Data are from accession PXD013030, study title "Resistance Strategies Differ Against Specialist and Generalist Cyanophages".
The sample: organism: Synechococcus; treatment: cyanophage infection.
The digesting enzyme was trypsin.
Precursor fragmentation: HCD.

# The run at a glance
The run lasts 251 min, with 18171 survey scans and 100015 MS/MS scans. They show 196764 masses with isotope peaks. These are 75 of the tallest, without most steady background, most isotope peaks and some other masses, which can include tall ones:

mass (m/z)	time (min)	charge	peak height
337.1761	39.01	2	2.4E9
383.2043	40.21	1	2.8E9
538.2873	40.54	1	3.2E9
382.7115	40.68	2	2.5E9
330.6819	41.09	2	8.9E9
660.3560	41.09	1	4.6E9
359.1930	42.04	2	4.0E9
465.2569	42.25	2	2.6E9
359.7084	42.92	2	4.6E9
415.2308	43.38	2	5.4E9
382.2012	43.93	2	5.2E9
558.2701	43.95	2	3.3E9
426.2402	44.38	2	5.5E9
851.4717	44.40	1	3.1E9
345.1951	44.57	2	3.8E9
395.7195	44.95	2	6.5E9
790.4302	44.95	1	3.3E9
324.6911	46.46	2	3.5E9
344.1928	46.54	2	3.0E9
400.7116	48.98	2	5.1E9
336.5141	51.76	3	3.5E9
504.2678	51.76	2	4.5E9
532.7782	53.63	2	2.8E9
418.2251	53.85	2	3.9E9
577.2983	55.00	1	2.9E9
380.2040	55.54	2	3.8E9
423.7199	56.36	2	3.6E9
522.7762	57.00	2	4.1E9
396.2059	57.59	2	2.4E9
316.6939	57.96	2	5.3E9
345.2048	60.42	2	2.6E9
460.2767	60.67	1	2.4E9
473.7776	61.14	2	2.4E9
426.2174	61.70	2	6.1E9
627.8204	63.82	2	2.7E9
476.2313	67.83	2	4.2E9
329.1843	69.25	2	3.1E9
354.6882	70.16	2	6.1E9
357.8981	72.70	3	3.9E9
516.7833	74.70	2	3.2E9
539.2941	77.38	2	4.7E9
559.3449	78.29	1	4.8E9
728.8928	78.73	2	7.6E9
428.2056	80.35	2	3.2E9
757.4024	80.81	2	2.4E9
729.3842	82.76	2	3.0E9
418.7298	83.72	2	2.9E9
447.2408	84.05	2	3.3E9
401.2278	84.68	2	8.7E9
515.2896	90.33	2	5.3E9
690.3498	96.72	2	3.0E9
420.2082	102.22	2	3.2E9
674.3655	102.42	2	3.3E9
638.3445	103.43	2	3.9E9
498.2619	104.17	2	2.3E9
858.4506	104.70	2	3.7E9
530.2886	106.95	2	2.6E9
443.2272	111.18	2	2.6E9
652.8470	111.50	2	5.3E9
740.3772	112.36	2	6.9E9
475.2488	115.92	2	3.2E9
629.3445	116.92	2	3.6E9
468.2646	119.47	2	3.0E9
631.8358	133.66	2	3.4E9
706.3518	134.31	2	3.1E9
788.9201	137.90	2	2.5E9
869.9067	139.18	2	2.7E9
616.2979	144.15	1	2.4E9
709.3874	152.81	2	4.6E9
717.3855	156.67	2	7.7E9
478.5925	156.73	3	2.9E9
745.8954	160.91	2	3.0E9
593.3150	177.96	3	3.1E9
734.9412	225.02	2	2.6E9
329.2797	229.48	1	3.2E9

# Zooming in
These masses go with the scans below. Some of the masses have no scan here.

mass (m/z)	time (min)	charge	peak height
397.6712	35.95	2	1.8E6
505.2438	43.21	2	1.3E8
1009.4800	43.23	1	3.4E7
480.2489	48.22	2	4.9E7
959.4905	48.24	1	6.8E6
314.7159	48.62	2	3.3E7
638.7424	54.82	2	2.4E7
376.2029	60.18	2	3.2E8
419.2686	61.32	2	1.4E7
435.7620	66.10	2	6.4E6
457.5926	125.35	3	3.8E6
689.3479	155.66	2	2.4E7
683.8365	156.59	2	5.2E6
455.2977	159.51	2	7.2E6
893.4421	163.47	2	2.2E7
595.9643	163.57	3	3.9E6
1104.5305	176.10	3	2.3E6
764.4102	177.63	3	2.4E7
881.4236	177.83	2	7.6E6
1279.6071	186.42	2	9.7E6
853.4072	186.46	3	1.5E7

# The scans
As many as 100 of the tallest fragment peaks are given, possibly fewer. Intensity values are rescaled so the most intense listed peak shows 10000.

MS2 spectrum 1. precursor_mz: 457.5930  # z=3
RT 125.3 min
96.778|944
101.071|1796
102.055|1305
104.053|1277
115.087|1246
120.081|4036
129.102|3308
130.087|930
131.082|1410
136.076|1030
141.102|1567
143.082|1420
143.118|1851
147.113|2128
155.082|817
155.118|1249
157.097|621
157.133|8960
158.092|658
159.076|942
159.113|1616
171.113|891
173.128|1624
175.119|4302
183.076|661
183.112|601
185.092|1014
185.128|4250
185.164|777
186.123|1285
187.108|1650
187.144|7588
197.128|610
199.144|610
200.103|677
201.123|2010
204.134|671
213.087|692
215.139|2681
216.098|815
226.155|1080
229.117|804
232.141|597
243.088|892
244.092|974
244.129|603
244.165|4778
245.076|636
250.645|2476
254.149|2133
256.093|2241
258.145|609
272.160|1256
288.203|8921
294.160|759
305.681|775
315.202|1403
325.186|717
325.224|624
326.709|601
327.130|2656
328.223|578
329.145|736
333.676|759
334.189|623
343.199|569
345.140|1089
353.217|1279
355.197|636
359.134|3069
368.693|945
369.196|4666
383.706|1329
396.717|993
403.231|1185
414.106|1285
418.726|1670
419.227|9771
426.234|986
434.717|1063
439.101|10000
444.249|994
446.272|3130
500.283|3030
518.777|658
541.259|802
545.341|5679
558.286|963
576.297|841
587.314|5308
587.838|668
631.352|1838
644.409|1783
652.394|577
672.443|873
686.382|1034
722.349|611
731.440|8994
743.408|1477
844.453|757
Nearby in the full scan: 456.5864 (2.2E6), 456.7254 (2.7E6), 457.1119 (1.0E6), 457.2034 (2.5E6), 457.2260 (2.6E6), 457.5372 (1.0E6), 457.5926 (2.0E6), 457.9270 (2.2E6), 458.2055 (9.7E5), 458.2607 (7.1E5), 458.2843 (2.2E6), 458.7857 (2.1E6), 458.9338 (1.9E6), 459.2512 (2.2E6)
Assignments: 175.12 -> y1, 288.20 -> y2, 403.23 -> y3, 500.28 -> y4, 250.65 -> y4²⁺, 587.31 -> y5, 294.16 -> y5²⁺, 686.38 -> y6, 743.41 -> y7, 844.45 -> y8, 215.14 -> b2, 328.22 -> b3, 158.09 -> y1-NH3, 197.13 -> b2-H2O, 187.14 -> a2, 244.13 -> int GVS, 258.15 -> int TGV, 101.07 -> imm Q
Match: TILAQTGVSPDIR [0.99]

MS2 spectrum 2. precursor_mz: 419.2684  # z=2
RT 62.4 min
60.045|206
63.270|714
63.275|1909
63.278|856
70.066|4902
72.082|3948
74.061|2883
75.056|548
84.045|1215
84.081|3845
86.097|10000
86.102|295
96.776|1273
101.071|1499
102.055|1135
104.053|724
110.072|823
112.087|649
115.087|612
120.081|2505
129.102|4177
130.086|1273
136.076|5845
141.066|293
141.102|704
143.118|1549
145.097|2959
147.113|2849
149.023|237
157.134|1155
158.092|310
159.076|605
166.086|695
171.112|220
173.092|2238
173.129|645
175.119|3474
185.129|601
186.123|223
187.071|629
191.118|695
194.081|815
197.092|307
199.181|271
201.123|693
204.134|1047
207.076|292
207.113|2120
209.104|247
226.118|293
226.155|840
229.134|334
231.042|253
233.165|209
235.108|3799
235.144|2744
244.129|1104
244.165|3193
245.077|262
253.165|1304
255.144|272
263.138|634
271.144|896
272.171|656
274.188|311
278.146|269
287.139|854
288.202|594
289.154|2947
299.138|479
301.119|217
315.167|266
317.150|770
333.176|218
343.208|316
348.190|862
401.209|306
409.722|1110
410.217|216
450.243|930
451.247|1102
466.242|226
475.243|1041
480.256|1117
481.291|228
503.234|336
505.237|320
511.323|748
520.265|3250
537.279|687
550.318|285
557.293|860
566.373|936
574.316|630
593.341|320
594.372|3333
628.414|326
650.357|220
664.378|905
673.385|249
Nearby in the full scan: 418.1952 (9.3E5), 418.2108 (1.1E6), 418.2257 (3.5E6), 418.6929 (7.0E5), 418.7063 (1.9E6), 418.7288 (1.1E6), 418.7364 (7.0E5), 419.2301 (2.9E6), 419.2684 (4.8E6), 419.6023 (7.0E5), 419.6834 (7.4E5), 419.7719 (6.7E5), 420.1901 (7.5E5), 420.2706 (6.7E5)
Assignments: 147.11 -> y1, 244.17 -> y2, 511.32 -> y5, 171.11 -> b1, 481.29 -> b4, 594.37 -> b5, 129.10 -> y1-H2O, 130.09 -> y1-NH3, 226.16 -> y2-H2O, 143.12 -> a1, 566.37 -> a5, 70.07 -> imm P, 84.08 -> imm K-NH3, 86.10 -> imm L/I, 112.09 -> imm R-NH3
Match: [Carbamidomethyl]-LRPGLPK [0.45]

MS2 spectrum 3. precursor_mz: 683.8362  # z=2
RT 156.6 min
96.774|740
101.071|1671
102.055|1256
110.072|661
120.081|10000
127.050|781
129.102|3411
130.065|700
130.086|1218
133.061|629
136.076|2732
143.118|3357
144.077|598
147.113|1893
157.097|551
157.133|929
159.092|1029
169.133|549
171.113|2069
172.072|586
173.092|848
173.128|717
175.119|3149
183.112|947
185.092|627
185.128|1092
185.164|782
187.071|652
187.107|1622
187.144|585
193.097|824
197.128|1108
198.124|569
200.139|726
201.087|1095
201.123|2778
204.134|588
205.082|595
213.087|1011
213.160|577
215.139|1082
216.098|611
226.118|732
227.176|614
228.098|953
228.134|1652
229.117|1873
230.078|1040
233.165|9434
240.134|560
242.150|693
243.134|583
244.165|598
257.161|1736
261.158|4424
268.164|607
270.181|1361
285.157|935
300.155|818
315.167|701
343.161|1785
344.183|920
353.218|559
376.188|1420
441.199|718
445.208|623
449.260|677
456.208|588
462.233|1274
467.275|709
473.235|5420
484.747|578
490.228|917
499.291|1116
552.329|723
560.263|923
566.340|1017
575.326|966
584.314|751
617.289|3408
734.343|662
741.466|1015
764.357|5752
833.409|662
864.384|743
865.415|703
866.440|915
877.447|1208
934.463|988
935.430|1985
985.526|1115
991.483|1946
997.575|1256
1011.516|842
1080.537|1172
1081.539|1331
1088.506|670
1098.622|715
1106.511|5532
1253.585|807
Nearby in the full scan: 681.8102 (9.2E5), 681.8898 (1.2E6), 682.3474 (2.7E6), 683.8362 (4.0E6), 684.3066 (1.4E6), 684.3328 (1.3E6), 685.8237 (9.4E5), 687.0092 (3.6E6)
Assignments: 147.11 -> y1, 473.24 -> y4, 560.26 -> y5, 617.29 -> y6, 764.36 -> y7, 877.45 -> y8, 934.46 -> y9, 1253.59 -> y12, 261.16 -> b2, 376.19 -> b3, 490.23 -> b5, 991.48 -> b10, 1106.51 -> b11, 129.10 -> y1-H2O, 130.09 -> y1-NH3, 456.21 -> y4-NH3, 1088.51 -> b11-H2O, 233.17 -> a2, 462.23 -> a5, 228.13 -> int GGI, 230.08 -> int DGG, 343.16 -> int DGGI, 120.08 -> imm F
Match: LFDGGIFGSPDNK [0.99]

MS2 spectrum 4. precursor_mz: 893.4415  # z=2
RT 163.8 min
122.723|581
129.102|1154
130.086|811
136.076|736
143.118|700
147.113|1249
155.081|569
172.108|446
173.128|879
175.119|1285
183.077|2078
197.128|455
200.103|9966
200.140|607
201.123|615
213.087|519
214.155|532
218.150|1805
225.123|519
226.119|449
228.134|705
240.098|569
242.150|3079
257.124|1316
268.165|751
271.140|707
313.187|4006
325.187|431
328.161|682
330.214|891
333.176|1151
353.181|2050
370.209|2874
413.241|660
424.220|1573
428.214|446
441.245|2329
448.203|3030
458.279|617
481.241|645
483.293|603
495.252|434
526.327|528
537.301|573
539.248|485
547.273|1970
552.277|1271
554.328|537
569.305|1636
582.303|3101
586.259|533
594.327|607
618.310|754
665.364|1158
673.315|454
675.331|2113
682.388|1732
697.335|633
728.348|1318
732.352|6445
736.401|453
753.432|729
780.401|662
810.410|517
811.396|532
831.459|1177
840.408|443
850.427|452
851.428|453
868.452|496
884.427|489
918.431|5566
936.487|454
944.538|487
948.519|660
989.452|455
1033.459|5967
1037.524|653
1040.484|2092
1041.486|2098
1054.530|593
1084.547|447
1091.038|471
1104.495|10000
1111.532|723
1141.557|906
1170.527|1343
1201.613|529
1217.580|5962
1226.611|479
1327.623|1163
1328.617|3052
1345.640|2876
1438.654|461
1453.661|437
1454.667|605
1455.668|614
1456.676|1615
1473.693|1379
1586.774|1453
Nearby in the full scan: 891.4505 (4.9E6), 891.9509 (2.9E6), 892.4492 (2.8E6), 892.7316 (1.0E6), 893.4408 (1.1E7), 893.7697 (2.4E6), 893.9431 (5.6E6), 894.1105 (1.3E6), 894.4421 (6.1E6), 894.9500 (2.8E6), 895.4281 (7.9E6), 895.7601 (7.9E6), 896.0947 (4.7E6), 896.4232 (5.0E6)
Assignments: 147.11 -> y1, 218.15 -> y2, 333.18 -> y3, 448.20 -> y4, 547.27 -> y5, 618.31 -> y6, 675.33 -> y7, 732.35 -> y8, 918.43 -> y9, 1033.46 -> y10, 1104.50 -> y11, 1217.58 -> y12, 1345.64 -> y13, 1473.69 -> y14, 1586.77 -> y15, 200.10 -> b2, 313.19 -> b3, 441.25 -> b4, 569.31 -> b5, 682.39 -> b6, 753.43 -> b7, 868.45 -> b8, 1054.53 -> b9, 129.10 -> y1-H2O, 130.09 -> y1-NH3, 200.14 -> y2-H2O, 201.12 -> y2-NH3, 1327.62 -> y13-H2O, 1328.62 -> y13-NH3, 1456.68 -> y14-NH3, 728.35 -> y14-H2O²⁺, 183.08 -> b2-NH3, 424.22 -> b4-NH3, 552.28 -> b5-NH3, 665.36 -> b6-NH3, 736.40 -> b7-NH3, 851.43 -> b8-NH3, 172.11 -> a2, 214.16 -> int QL-CO, 228.13 -> int GAV, 242.15 -> int QL, 257.12 -> int QQ, 370.21 -> int QLQ, 428.21 -> int QLAD, 483.29 -> int LQQL
Match: AQLQQLADWGGAVDDAK [0.99]

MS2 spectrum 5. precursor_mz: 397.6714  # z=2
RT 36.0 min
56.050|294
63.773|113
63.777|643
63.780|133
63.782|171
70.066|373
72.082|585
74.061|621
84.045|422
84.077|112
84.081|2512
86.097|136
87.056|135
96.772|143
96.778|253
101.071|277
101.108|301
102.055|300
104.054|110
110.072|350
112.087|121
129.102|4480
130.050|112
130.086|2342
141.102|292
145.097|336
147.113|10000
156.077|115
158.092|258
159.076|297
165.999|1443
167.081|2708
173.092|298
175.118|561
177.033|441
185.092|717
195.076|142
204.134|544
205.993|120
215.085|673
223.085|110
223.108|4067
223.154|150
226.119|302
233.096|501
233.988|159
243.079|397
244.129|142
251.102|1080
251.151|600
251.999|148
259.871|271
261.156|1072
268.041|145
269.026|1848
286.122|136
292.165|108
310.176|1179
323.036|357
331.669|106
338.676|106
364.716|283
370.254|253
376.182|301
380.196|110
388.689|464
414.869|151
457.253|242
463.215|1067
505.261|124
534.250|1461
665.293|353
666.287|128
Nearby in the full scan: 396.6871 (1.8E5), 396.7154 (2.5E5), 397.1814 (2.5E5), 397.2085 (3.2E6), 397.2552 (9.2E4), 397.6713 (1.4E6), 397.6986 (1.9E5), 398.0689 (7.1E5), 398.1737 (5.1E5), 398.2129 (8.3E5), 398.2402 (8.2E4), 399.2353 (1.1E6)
Assignments: 147.11 -> y1, 261.16 -> y2, 376.18 -> y3, 463.22 -> y4, 534.25 -> y5, 665.29 -> y6, 129.10 -> y1-H2O, 130.09 -> y1-NH3, 244.13 -> y2-NH3, 223.11 -> y4-H2O²⁺, 243.08 -> b2-H2O, 102.06 -> a1, 233.10 -> a2, 159.08 -> int AS, 84.05 -> imm E-H2O, 84.08 -> imm K-NH3, 87.06 -> imm N, 101.11 -> imm K, 104.05 -> imm M
Match: EMASDNK [0.99]

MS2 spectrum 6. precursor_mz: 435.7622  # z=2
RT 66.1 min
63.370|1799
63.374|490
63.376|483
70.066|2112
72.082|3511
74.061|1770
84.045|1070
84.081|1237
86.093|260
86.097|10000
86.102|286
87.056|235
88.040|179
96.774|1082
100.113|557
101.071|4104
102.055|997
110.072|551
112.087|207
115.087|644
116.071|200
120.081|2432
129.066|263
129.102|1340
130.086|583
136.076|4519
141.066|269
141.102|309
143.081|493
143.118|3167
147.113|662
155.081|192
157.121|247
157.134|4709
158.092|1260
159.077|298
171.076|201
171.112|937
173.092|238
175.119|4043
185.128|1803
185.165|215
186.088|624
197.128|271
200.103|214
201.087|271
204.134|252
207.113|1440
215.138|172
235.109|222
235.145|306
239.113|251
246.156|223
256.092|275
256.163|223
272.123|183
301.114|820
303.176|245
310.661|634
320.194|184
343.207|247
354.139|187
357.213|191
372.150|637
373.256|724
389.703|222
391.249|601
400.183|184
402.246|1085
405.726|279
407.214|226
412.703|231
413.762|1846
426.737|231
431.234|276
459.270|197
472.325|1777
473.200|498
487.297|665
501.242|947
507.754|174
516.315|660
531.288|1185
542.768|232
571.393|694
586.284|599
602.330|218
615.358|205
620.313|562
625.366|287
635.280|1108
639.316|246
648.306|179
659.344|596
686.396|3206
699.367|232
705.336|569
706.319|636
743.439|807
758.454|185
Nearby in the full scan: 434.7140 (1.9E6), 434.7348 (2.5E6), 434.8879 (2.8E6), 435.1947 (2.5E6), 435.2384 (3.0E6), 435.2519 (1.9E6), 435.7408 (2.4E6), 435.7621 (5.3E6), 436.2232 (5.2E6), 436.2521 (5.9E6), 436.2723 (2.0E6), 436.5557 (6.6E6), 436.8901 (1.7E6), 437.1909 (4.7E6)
Assignments: 175.12 -> y1, 246.16 -> y2, 487.30 -> y4, 615.36 -> y5, 686.40 -> y6, 185.13 -> b2, 256.16 -> b3, 625.37 -> b6, 158.09 -> y1-NH3, 157.13 -> a2, 84.05 -> imm Q-NH3, 86.10 -> imm L/I, 101.07 -> imm Q, 112.09 -> imm R-NH3
Match: AIAQQLAR [0.90]

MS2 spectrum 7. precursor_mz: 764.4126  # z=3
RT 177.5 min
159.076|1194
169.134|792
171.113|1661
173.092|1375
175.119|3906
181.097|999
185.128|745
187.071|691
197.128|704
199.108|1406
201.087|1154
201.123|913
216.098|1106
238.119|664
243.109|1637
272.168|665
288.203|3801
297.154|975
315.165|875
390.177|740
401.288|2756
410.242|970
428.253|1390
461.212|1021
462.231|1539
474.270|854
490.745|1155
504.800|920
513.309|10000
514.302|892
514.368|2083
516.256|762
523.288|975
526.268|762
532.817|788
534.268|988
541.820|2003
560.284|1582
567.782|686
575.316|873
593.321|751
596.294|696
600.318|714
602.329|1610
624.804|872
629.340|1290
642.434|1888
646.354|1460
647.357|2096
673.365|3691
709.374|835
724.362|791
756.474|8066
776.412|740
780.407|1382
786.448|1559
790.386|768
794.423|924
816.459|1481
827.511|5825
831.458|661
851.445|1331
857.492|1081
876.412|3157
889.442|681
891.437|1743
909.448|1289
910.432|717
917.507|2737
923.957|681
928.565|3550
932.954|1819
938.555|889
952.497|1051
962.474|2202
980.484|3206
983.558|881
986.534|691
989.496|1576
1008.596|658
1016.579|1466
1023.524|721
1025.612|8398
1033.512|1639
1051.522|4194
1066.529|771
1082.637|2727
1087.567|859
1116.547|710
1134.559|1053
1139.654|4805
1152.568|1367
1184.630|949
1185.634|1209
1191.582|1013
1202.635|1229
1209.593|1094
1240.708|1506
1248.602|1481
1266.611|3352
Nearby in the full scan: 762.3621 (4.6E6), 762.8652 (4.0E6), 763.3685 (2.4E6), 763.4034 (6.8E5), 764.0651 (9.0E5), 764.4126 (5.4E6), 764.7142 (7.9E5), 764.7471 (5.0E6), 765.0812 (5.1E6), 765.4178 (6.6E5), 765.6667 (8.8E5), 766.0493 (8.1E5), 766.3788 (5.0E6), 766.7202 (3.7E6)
Assignments: 175.12 -> y1, 288.20 -> y2, 401.29 -> y3, 514.37 -> y4, 642.43 -> y5, 756.47 -> y6, 827.51 -> y7, 928.57 -> y8, 1025.61 -> y9, 513.31 -> y9²⁺, 1082.64 -> y10, 541.82 -> y10²⁺, 1139.65 -> y11, 1240.71 -> y12, 201.09 -> b2, 534.27 -> b5, 647.36 -> b6, 794.42 -> b7, 909.45 -> b8, 980.48 -> b9, 490.75 -> b9²⁺, 1051.52 -> b10, 526.27 -> b10²⁺, 1152.57 -> b11, 1209.59 -> b12, 1266.61 -> b13, 1008.60 -> y9-NH3, 504.80 -> y9-NH3²⁺, 532.82 -> y10-H2O²⁺, 516.26 -> b5-H2O, 629.34 -> b6-H2O, 776.41 -> b7-H2O, 891.44 -> b8-H2O, 962.47 -> b9-H2O, 1033.51 -> b10-H2O, 1134.56 -> b11-H2O, 567.78 -> b11-H2O²⁺, 1191.58 -> b12-H2O, 596.29 -> b12-H2O²⁺, 1248.60 -> b13-H2O, 624.80 -> b13-H2O²⁺, 173.09 -> a2, 1023.52 -> a10, 159.08 -> int TG, 169.13 -> int PV-CO, 171.11 -> int PT-CO, 181.10 -> int PT-H2O, 187.07 -> int DA, 197.13 -> int PV, 199.11 -> int PT, 216.10 -> int TGG, 243.11 -> int NQ
Match: EAPVHLFDAATGGPTANQLILR [0.99]

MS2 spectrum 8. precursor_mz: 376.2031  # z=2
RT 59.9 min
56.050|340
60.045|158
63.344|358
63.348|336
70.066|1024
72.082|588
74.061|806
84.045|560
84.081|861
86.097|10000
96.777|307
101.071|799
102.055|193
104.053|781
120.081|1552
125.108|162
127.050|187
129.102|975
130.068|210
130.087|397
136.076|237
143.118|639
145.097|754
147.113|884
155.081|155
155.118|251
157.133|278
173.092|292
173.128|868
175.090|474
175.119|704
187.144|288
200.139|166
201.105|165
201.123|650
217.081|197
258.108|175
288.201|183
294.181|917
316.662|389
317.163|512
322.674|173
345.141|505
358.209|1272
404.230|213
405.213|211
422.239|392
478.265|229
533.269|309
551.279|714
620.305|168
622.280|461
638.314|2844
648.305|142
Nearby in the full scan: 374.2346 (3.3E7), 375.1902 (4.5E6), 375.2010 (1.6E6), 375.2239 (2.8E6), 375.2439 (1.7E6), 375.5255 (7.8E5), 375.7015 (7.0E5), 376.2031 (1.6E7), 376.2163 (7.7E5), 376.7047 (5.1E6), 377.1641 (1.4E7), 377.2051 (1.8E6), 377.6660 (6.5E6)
Assignments: 147.11 -> y1, 478.27 -> y4, 173.09 -> b2, 129.10 -> y1-H2O, 130.09 -> y1-NH3, 155.08 -> b2-H2O, 145.10 -> a2, 60.05 -> imm S, 70.07 -> imm P, 74.06 -> imm T, 84.08 -> imm K-NH3, 120.08 -> imm F
Match: ATTPFSK [0.40]

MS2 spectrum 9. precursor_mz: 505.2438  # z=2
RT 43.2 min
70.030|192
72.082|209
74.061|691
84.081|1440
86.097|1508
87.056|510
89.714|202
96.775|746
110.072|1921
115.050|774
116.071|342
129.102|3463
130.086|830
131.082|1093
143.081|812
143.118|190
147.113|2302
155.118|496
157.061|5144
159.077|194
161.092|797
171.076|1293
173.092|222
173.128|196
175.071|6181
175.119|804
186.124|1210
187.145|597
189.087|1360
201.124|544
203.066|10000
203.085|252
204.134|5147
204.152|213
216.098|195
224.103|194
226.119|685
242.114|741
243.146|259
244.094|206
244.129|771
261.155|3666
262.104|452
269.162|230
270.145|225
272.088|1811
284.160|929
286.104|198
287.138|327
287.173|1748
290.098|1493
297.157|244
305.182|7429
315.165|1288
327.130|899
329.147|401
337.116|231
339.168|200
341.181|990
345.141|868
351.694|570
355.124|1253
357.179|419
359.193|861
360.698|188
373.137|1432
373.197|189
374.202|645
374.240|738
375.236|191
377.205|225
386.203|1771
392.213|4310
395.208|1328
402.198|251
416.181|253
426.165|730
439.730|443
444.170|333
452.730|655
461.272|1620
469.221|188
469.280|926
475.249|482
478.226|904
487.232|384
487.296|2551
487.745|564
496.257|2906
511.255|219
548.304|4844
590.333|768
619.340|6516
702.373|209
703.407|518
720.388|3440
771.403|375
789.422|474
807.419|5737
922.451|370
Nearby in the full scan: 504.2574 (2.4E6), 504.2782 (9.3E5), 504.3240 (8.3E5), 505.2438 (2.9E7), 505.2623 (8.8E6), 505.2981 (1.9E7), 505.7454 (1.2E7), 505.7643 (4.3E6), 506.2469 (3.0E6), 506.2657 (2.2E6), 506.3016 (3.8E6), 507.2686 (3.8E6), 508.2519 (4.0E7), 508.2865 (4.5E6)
Assignments: 147.11 -> y1, 261.16 -> y2, 374.24 -> y3, 461.27 -> y4, 548.30 -> y5, 619.34 -> y6, 720.39 -> y7, 360.70 -> y7²⁺, 807.42 -> y8, 922.45 -> y9, 203.07 -> b2, 290.10 -> b3, 129.10 -> y1-H2O, 130.09 -> y1-NH3, 243.15 -> y2-H2O, 244.13 -> y2-NH3, 702.37 -> y7-H2O, 351.69 -> y7-H2O²⁺, 395.21 -> y8-H2O²⁺, 272.09 -> b3-H2O, 373.14 -> b4-H2O, 444.17 -> b5-H2O, 175.07 -> a2, 262.10 -> a3, 131.08 -> int AS-CO, 159.08 -> int AS, 161.09 -> int ST-CO, 171.08 -> int ST-H2O, 173.09 -> int TA, 173.13 -> int SI-CO, 189.09 -> int ST, 201.12 -> int SI, 297.16 -> int SIN-H2O, 315.17 -> int SIN, 359.19 -> int ASSI, 402.20 -> int SSIN, 74.06 -> imm T, 84.08 -> imm K-NH3, 86.10 -> imm L/I, 87.06 -> imm N
Match: SDSTASSINK [0.99]

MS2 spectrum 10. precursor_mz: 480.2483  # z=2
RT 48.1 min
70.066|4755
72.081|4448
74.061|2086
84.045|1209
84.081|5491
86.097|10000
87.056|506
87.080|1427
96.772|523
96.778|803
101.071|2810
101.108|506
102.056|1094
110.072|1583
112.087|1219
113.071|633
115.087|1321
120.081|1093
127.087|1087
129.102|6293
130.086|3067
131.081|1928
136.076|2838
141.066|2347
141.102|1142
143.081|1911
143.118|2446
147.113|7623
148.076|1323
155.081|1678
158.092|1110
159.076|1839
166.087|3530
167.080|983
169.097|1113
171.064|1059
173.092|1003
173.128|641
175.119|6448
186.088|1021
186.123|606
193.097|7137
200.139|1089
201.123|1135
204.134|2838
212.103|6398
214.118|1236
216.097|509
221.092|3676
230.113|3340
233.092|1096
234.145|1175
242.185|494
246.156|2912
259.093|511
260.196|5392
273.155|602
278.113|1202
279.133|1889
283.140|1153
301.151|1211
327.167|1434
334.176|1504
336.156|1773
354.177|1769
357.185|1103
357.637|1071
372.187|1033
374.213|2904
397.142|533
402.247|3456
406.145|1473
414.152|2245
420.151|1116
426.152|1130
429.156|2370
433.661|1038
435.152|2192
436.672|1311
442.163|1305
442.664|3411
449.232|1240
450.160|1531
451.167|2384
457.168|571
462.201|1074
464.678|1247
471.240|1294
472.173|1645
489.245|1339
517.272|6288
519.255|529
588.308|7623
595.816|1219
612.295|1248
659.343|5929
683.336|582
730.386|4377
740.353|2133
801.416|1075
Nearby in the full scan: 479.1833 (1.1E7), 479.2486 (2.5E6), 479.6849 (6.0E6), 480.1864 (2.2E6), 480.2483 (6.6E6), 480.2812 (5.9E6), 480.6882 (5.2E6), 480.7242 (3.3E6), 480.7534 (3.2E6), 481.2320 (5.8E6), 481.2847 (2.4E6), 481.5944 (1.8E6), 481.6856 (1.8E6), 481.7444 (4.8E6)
Assignments: 175.12 -> y1, 402.25 -> y4, 517.27 -> y5, 588.31 -> y6, 659.34 -> y7, 730.39 -> y8, 801.42 -> y9, 159.08 -> b2, 230.11 -> b3, 301.15 -> b4, 372.19 -> b5, 158.09 -> y1-NH3, 357.19 -> y8-NH3²⁺, 141.07 -> b2-H2O, 212.10 -> b3-H2O, 283.14 -> b4-H2O, 354.18 -> b5-H2O, 131.08 -> a2, 273.16 -> a4, 471.24 -> precursor-H2O²⁺, 214.12 -> int AAA, 74.06 -> imm T, 86.10 -> imm L/I, 112.09 -> imm R-NH3
Match: GTAAAAN[Deamidated]GGLR [0.99]

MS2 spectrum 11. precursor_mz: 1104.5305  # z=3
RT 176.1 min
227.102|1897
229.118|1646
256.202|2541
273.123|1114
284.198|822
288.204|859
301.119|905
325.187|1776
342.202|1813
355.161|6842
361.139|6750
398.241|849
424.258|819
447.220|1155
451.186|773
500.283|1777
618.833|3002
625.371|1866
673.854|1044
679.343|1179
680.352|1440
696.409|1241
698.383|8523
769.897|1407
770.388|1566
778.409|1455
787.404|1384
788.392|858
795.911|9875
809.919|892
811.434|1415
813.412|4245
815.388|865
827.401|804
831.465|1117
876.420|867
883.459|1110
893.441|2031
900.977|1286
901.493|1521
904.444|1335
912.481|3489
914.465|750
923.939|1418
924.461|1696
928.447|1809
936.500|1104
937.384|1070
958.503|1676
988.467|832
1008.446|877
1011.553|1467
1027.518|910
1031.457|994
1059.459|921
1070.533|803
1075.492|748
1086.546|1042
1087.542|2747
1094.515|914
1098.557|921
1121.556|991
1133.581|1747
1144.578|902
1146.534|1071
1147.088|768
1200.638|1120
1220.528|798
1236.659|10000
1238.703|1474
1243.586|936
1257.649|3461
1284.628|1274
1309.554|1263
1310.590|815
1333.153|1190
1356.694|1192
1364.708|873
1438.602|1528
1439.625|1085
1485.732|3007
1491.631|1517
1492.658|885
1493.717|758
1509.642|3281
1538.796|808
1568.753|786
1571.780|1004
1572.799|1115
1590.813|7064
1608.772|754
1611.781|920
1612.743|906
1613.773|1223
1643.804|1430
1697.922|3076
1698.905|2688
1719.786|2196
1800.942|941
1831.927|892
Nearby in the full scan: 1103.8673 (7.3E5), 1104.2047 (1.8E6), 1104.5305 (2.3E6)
Assignments: 500.28 -> y4, 698.38 -> y6, 813.41 -> y7, 912.48 -> y8, 1011.55 -> y9, 1236.66 -> y11, 618.83 -> y11²⁺, 1364.71 -> y12, 1590.81 -> y14, 795.91 -> y14²⁺, 1800.94 -> y16, 900.98 -> y16²⁺, 936.50 -> y17²⁺, 1611.78 -> y29²⁺, 451.19 -> b4, 1008.45 -> b9, 1309.55 -> b12, 1438.60 -> b13, 1509.64 -> b14, 1719.79 -> b16, 273.12 -> y2-NH3, 673.85 -> y12-H2O²⁺, 1572.80 -> y14-H2O, 787.40 -> y14-NH3²⁺, 1027.52 -> y19-H2O²⁺, 1220.53 -> b11-H2O, 1491.63 -> b14-H2O, 227.10 -> int PE, 229.12 -> int ID, 325.19 -> int PQV, 355.16 -> int PEQ, 424.26 -> int PQVV, 679.34 -> int PEQPQV, 680.35 -> int PEQPQV isotope
Match: SFESPELM[Oxidation]ATEAEAPIPEQPQVVDPTPIDR picked at isotope +2 [0.95]

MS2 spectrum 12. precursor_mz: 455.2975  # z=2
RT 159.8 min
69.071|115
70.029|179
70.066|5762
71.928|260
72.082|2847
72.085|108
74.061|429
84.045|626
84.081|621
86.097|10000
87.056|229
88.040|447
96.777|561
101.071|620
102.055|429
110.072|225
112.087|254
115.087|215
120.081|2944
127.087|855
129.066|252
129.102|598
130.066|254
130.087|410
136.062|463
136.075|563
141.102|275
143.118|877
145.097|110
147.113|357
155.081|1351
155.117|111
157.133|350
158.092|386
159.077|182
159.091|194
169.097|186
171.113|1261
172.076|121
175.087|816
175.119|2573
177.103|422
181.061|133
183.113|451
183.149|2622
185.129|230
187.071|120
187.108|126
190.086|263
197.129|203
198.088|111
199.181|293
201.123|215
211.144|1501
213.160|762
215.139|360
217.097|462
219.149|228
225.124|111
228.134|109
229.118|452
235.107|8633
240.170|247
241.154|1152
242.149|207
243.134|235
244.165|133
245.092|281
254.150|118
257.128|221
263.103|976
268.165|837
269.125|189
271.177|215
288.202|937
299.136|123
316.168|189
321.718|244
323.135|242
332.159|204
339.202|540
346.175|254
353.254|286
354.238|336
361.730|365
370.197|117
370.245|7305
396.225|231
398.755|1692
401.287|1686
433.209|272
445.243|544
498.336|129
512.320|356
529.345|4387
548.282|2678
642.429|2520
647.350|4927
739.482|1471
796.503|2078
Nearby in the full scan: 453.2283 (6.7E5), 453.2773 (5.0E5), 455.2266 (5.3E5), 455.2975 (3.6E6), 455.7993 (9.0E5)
Assignments: 175.12 -> y1, 288.20 -> y2, 401.29 -> y3, 529.35 -> y4, 642.43 -> y5, 321.72 -> y5²⁺, 739.48 -> y6, 370.25 -> y6²⁺, 796.50 -> y7, 398.76 -> y7²⁺, 171.11 -> b2, 268.17 -> b3, 158.09 -> y1-NH3, 271.18 -> y2-NH3, 512.32 -> y4-NH3, 361.73 -> y6-NH3²⁺, 143.12 -> a2, 240.17 -> a3, 127.09 -> int GP-CO, 155.08 -> int GP, 183.15 -> int PL-CO, 211.14 -> int PL, 242.15 -> int LQ, 339.20 -> int PLQ, 396.23 -> int GPLQ, 70.07 -> imm P, 84.05 -> imm Q-NH3, 86.10 -> imm L/I, 101.07 -> imm Q, 112.09 -> imm R-NH3
Match: LGPLQLLR [0.99]

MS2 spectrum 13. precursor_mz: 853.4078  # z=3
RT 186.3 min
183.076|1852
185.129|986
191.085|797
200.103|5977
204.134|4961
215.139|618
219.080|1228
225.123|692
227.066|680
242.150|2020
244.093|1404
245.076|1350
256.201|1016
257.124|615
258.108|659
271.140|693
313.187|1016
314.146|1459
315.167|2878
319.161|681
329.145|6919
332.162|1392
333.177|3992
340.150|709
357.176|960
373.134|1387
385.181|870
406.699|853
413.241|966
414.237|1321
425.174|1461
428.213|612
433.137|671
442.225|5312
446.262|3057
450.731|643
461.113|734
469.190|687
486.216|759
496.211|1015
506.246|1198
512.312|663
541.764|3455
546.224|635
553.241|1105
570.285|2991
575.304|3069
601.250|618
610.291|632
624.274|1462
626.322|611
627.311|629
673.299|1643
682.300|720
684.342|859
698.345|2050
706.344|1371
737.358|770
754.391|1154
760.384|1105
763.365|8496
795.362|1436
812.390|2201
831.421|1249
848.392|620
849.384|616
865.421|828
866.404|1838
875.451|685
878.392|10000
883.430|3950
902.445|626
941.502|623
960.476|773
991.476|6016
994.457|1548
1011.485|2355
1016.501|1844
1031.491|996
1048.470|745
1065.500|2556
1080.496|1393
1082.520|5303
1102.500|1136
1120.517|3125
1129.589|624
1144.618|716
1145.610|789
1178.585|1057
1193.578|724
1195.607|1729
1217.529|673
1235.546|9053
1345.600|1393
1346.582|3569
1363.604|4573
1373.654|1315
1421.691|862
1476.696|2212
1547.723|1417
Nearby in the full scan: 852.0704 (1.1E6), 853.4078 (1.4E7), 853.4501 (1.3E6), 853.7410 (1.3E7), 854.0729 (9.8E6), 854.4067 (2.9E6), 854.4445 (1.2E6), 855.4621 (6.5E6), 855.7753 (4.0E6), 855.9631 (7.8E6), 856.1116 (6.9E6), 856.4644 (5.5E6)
Assignments: 204.13 -> y2, 333.18 -> y3, 446.26 -> y4, 575.30 -> y5, 706.34 -> y6, 763.37 -> y7, 878.39 -> y8, 991.48 -> y9, 1120.52 -> y10, 1235.55 -> y11, 1363.60 -> y12, 682.30 -> y12²⁺, 1476.70 -> y13, 1547.72 -> y14, 200.10 -> b2, 329.15 -> b3, 442.23 -> b4, 570.29 -> b5, 698.35 -> b6, 812.39 -> b7, 883.43 -> b8, 1011.49 -> b9, 1082.52 -> b10, 1195.61 -> b11, 315.17 -> y3-H2O, 1102.50 -> y10-H2O, 1217.53 -> y11-H2O, 1345.60 -> y12-H2O, 1346.58 -> y12-NH3, 673.30 -> y12-H2O²⁺, 183.08 -> b2-NH3, 795.36 -> b7-NH3, 865.42 -> b8-H2O, 866.40 -> b8-NH3, 994.46 -> b9-NH3, 1065.50 -> b10-NH3, 1178.59 -> b11-NH3, 414.24 -> a4, 185.13 -> int AL, 227.07 -> int DE-H2O, 242.15 -> int IQ, 244.09 -> int QD, 245.08 -> int DE, 257.12 -> int QQ, 258.11 -> int QE, 271.14 -> int AQA, 313.19 -> int QAL, 314.15 -> int QNA, 357.18 -> int LQD, 373.13 -> int QDE, 385.18 -> int NAQA, 428.21 -> int ALQD, 433.14 -> int DGME, 486.22 -> int LQDE
Match: AQEIQQNAQALQDELDGMEIEGK [0.99]

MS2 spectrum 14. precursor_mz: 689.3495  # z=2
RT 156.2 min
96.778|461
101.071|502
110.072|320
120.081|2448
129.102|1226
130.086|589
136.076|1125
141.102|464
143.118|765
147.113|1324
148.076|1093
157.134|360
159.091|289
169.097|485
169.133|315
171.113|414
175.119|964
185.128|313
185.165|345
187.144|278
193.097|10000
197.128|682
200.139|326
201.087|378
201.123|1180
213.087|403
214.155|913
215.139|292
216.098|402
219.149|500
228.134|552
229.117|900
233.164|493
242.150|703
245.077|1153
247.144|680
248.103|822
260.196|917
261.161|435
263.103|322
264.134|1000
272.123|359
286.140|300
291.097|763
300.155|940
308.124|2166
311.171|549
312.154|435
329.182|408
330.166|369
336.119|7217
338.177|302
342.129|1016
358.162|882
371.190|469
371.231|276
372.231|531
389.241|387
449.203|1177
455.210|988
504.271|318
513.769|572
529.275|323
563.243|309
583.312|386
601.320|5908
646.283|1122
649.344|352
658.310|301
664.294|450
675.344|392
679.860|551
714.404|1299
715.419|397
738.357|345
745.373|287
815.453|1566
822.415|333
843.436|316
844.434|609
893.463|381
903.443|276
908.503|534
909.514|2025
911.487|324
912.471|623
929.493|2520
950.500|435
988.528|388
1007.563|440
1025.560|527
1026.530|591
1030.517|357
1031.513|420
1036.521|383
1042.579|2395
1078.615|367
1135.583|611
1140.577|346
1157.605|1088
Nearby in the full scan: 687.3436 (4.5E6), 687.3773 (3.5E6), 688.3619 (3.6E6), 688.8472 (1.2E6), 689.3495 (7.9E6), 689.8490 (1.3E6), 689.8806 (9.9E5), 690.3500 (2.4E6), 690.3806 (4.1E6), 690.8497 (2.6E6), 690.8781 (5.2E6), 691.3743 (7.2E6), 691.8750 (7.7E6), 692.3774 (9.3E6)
Assignments: 147.11 -> y1, 260.20 -> y2, 389.24 -> y3, 504.27 -> y4, 601.32 -> y5, 714.40 -> y6, 815.45 -> y7, 929.49 -> y8, 1042.58 -> y9, 1157.61 -> y10, 336.12 -> b2, 449.20 -> b3, 563.24 -> b4, 664.29 -> b5, 129.10 -> y1-H2O, 130.09 -> y1-NH3, 371.23 -> y3-H2O, 583.31 -> y5-H2O, 911.49 -> y8-H2O, 912.47 -> y8-NH3, 1025.56 -> y9-NH3, 1140.58 -> y10-NH3, 646.28 -> b5-H2O, 193.10 -> a1, 308.12 -> a2, 187.14 -> int TL-CO, 197.13 -> int TL-H2O, 200.14 -> int LN-CO, 201.12 -> int DL-CO, 213.09 -> int PD, 215.14 -> int TL, 216.10 -> int NT, 228.13 -> int LN, 229.12 -> int DL, 245.08 -> int DE, 311.17 -> int LNT-H2O, 329.18 -> int LNT, 342.13 -> int PDE, 358.16 -> int DEL, 136.08 -> imm Y
Match: [Carbamidomethyl]-YDLNTLPDELK [0.85]

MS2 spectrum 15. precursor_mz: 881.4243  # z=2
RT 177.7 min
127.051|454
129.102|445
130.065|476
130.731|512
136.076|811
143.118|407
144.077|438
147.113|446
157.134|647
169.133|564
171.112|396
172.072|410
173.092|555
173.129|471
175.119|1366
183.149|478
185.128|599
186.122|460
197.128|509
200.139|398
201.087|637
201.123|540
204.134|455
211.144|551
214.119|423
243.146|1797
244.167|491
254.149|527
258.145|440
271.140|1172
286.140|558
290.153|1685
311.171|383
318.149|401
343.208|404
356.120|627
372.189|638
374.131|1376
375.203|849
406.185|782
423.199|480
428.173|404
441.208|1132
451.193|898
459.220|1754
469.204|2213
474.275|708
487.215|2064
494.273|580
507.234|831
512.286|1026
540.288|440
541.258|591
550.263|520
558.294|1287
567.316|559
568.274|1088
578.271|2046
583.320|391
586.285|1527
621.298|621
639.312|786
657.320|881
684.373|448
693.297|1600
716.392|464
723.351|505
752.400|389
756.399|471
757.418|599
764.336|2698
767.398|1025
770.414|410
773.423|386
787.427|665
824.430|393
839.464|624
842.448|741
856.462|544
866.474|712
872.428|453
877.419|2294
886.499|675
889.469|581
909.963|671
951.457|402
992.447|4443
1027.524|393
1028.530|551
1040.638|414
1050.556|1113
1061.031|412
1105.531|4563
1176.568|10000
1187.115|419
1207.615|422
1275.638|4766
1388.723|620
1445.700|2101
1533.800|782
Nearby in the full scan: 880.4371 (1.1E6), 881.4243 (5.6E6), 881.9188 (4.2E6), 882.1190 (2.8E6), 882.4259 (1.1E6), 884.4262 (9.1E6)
Assignments: 175.12 -> y1, 406.19 -> y3, 507.23 -> y4, 578.27 -> y5, 693.30 -> y6, 764.34 -> y7, 877.42 -> y8, 992.45 -> y9, 1105.53 -> y10, 1176.57 -> y11, 1275.64 -> y12, 1388.72 -> y13, 374.13 -> b5, 487.22 -> b6, 586.29 -> b7, 657.32 -> b8, 127.05 -> b2-H2O, 356.12 -> b5-H2O, 469.20 -> b6-H2O, 568.27 -> b7-H2O, 639.31 -> b8-H2O, 752.40 -> b9-H2O, 459.22 -> a6, 872.43 -> precursor-H2O²⁺, 143.12 -> int GL-CO, 157.13 -> int AL-CO, 171.11 -> int GL, 173.09 -> int AT, 185.13 -> int AL, 286.14 -> int N[Deamidated]GL
Match: SGGN[Deamidated]GLVALDLADATAC[Carbamidomethyl]R [0.95]

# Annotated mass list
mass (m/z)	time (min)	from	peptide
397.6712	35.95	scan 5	EMASDNK
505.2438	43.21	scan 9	SDSTASSINK
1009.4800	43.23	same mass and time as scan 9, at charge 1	SDSTASSINK
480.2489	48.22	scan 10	GTAAAAN[Deamidated]GGLR
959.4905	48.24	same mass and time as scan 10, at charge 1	GTAAAAN[Deamidated]GGLR
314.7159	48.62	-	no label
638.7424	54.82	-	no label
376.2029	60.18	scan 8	ATTPFSK (only a guess)
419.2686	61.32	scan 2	[Carbamidomethyl]-LRPGLPK (only a guess)
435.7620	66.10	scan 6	AIAQQLAR
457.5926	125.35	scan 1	TILAQTGVSPDIR
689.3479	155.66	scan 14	[Carbamidomethyl]-YDLNTLPDELK
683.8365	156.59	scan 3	LFDGGIFGSPDNK
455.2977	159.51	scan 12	LGPLQLLR
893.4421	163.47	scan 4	AQLQQLADWGGAVDDAK
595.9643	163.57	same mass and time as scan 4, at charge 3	AQLQQLADWGGAVDDAK
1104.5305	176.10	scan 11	SFESPELM[Oxidation]ATEAEAPIPEQPQVVDPTPIDR picked at isotope +2
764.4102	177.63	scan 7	EAPVHLFDAATGGPTANQLILR
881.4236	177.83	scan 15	SGGN[Deamidated]GLVALDLADATAC[Carbamidomethyl]R
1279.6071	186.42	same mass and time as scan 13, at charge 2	AQEIQQNAQALQDELDGMEIEGK
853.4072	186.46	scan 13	AQEIQQNAQALQDELDGMEIEGK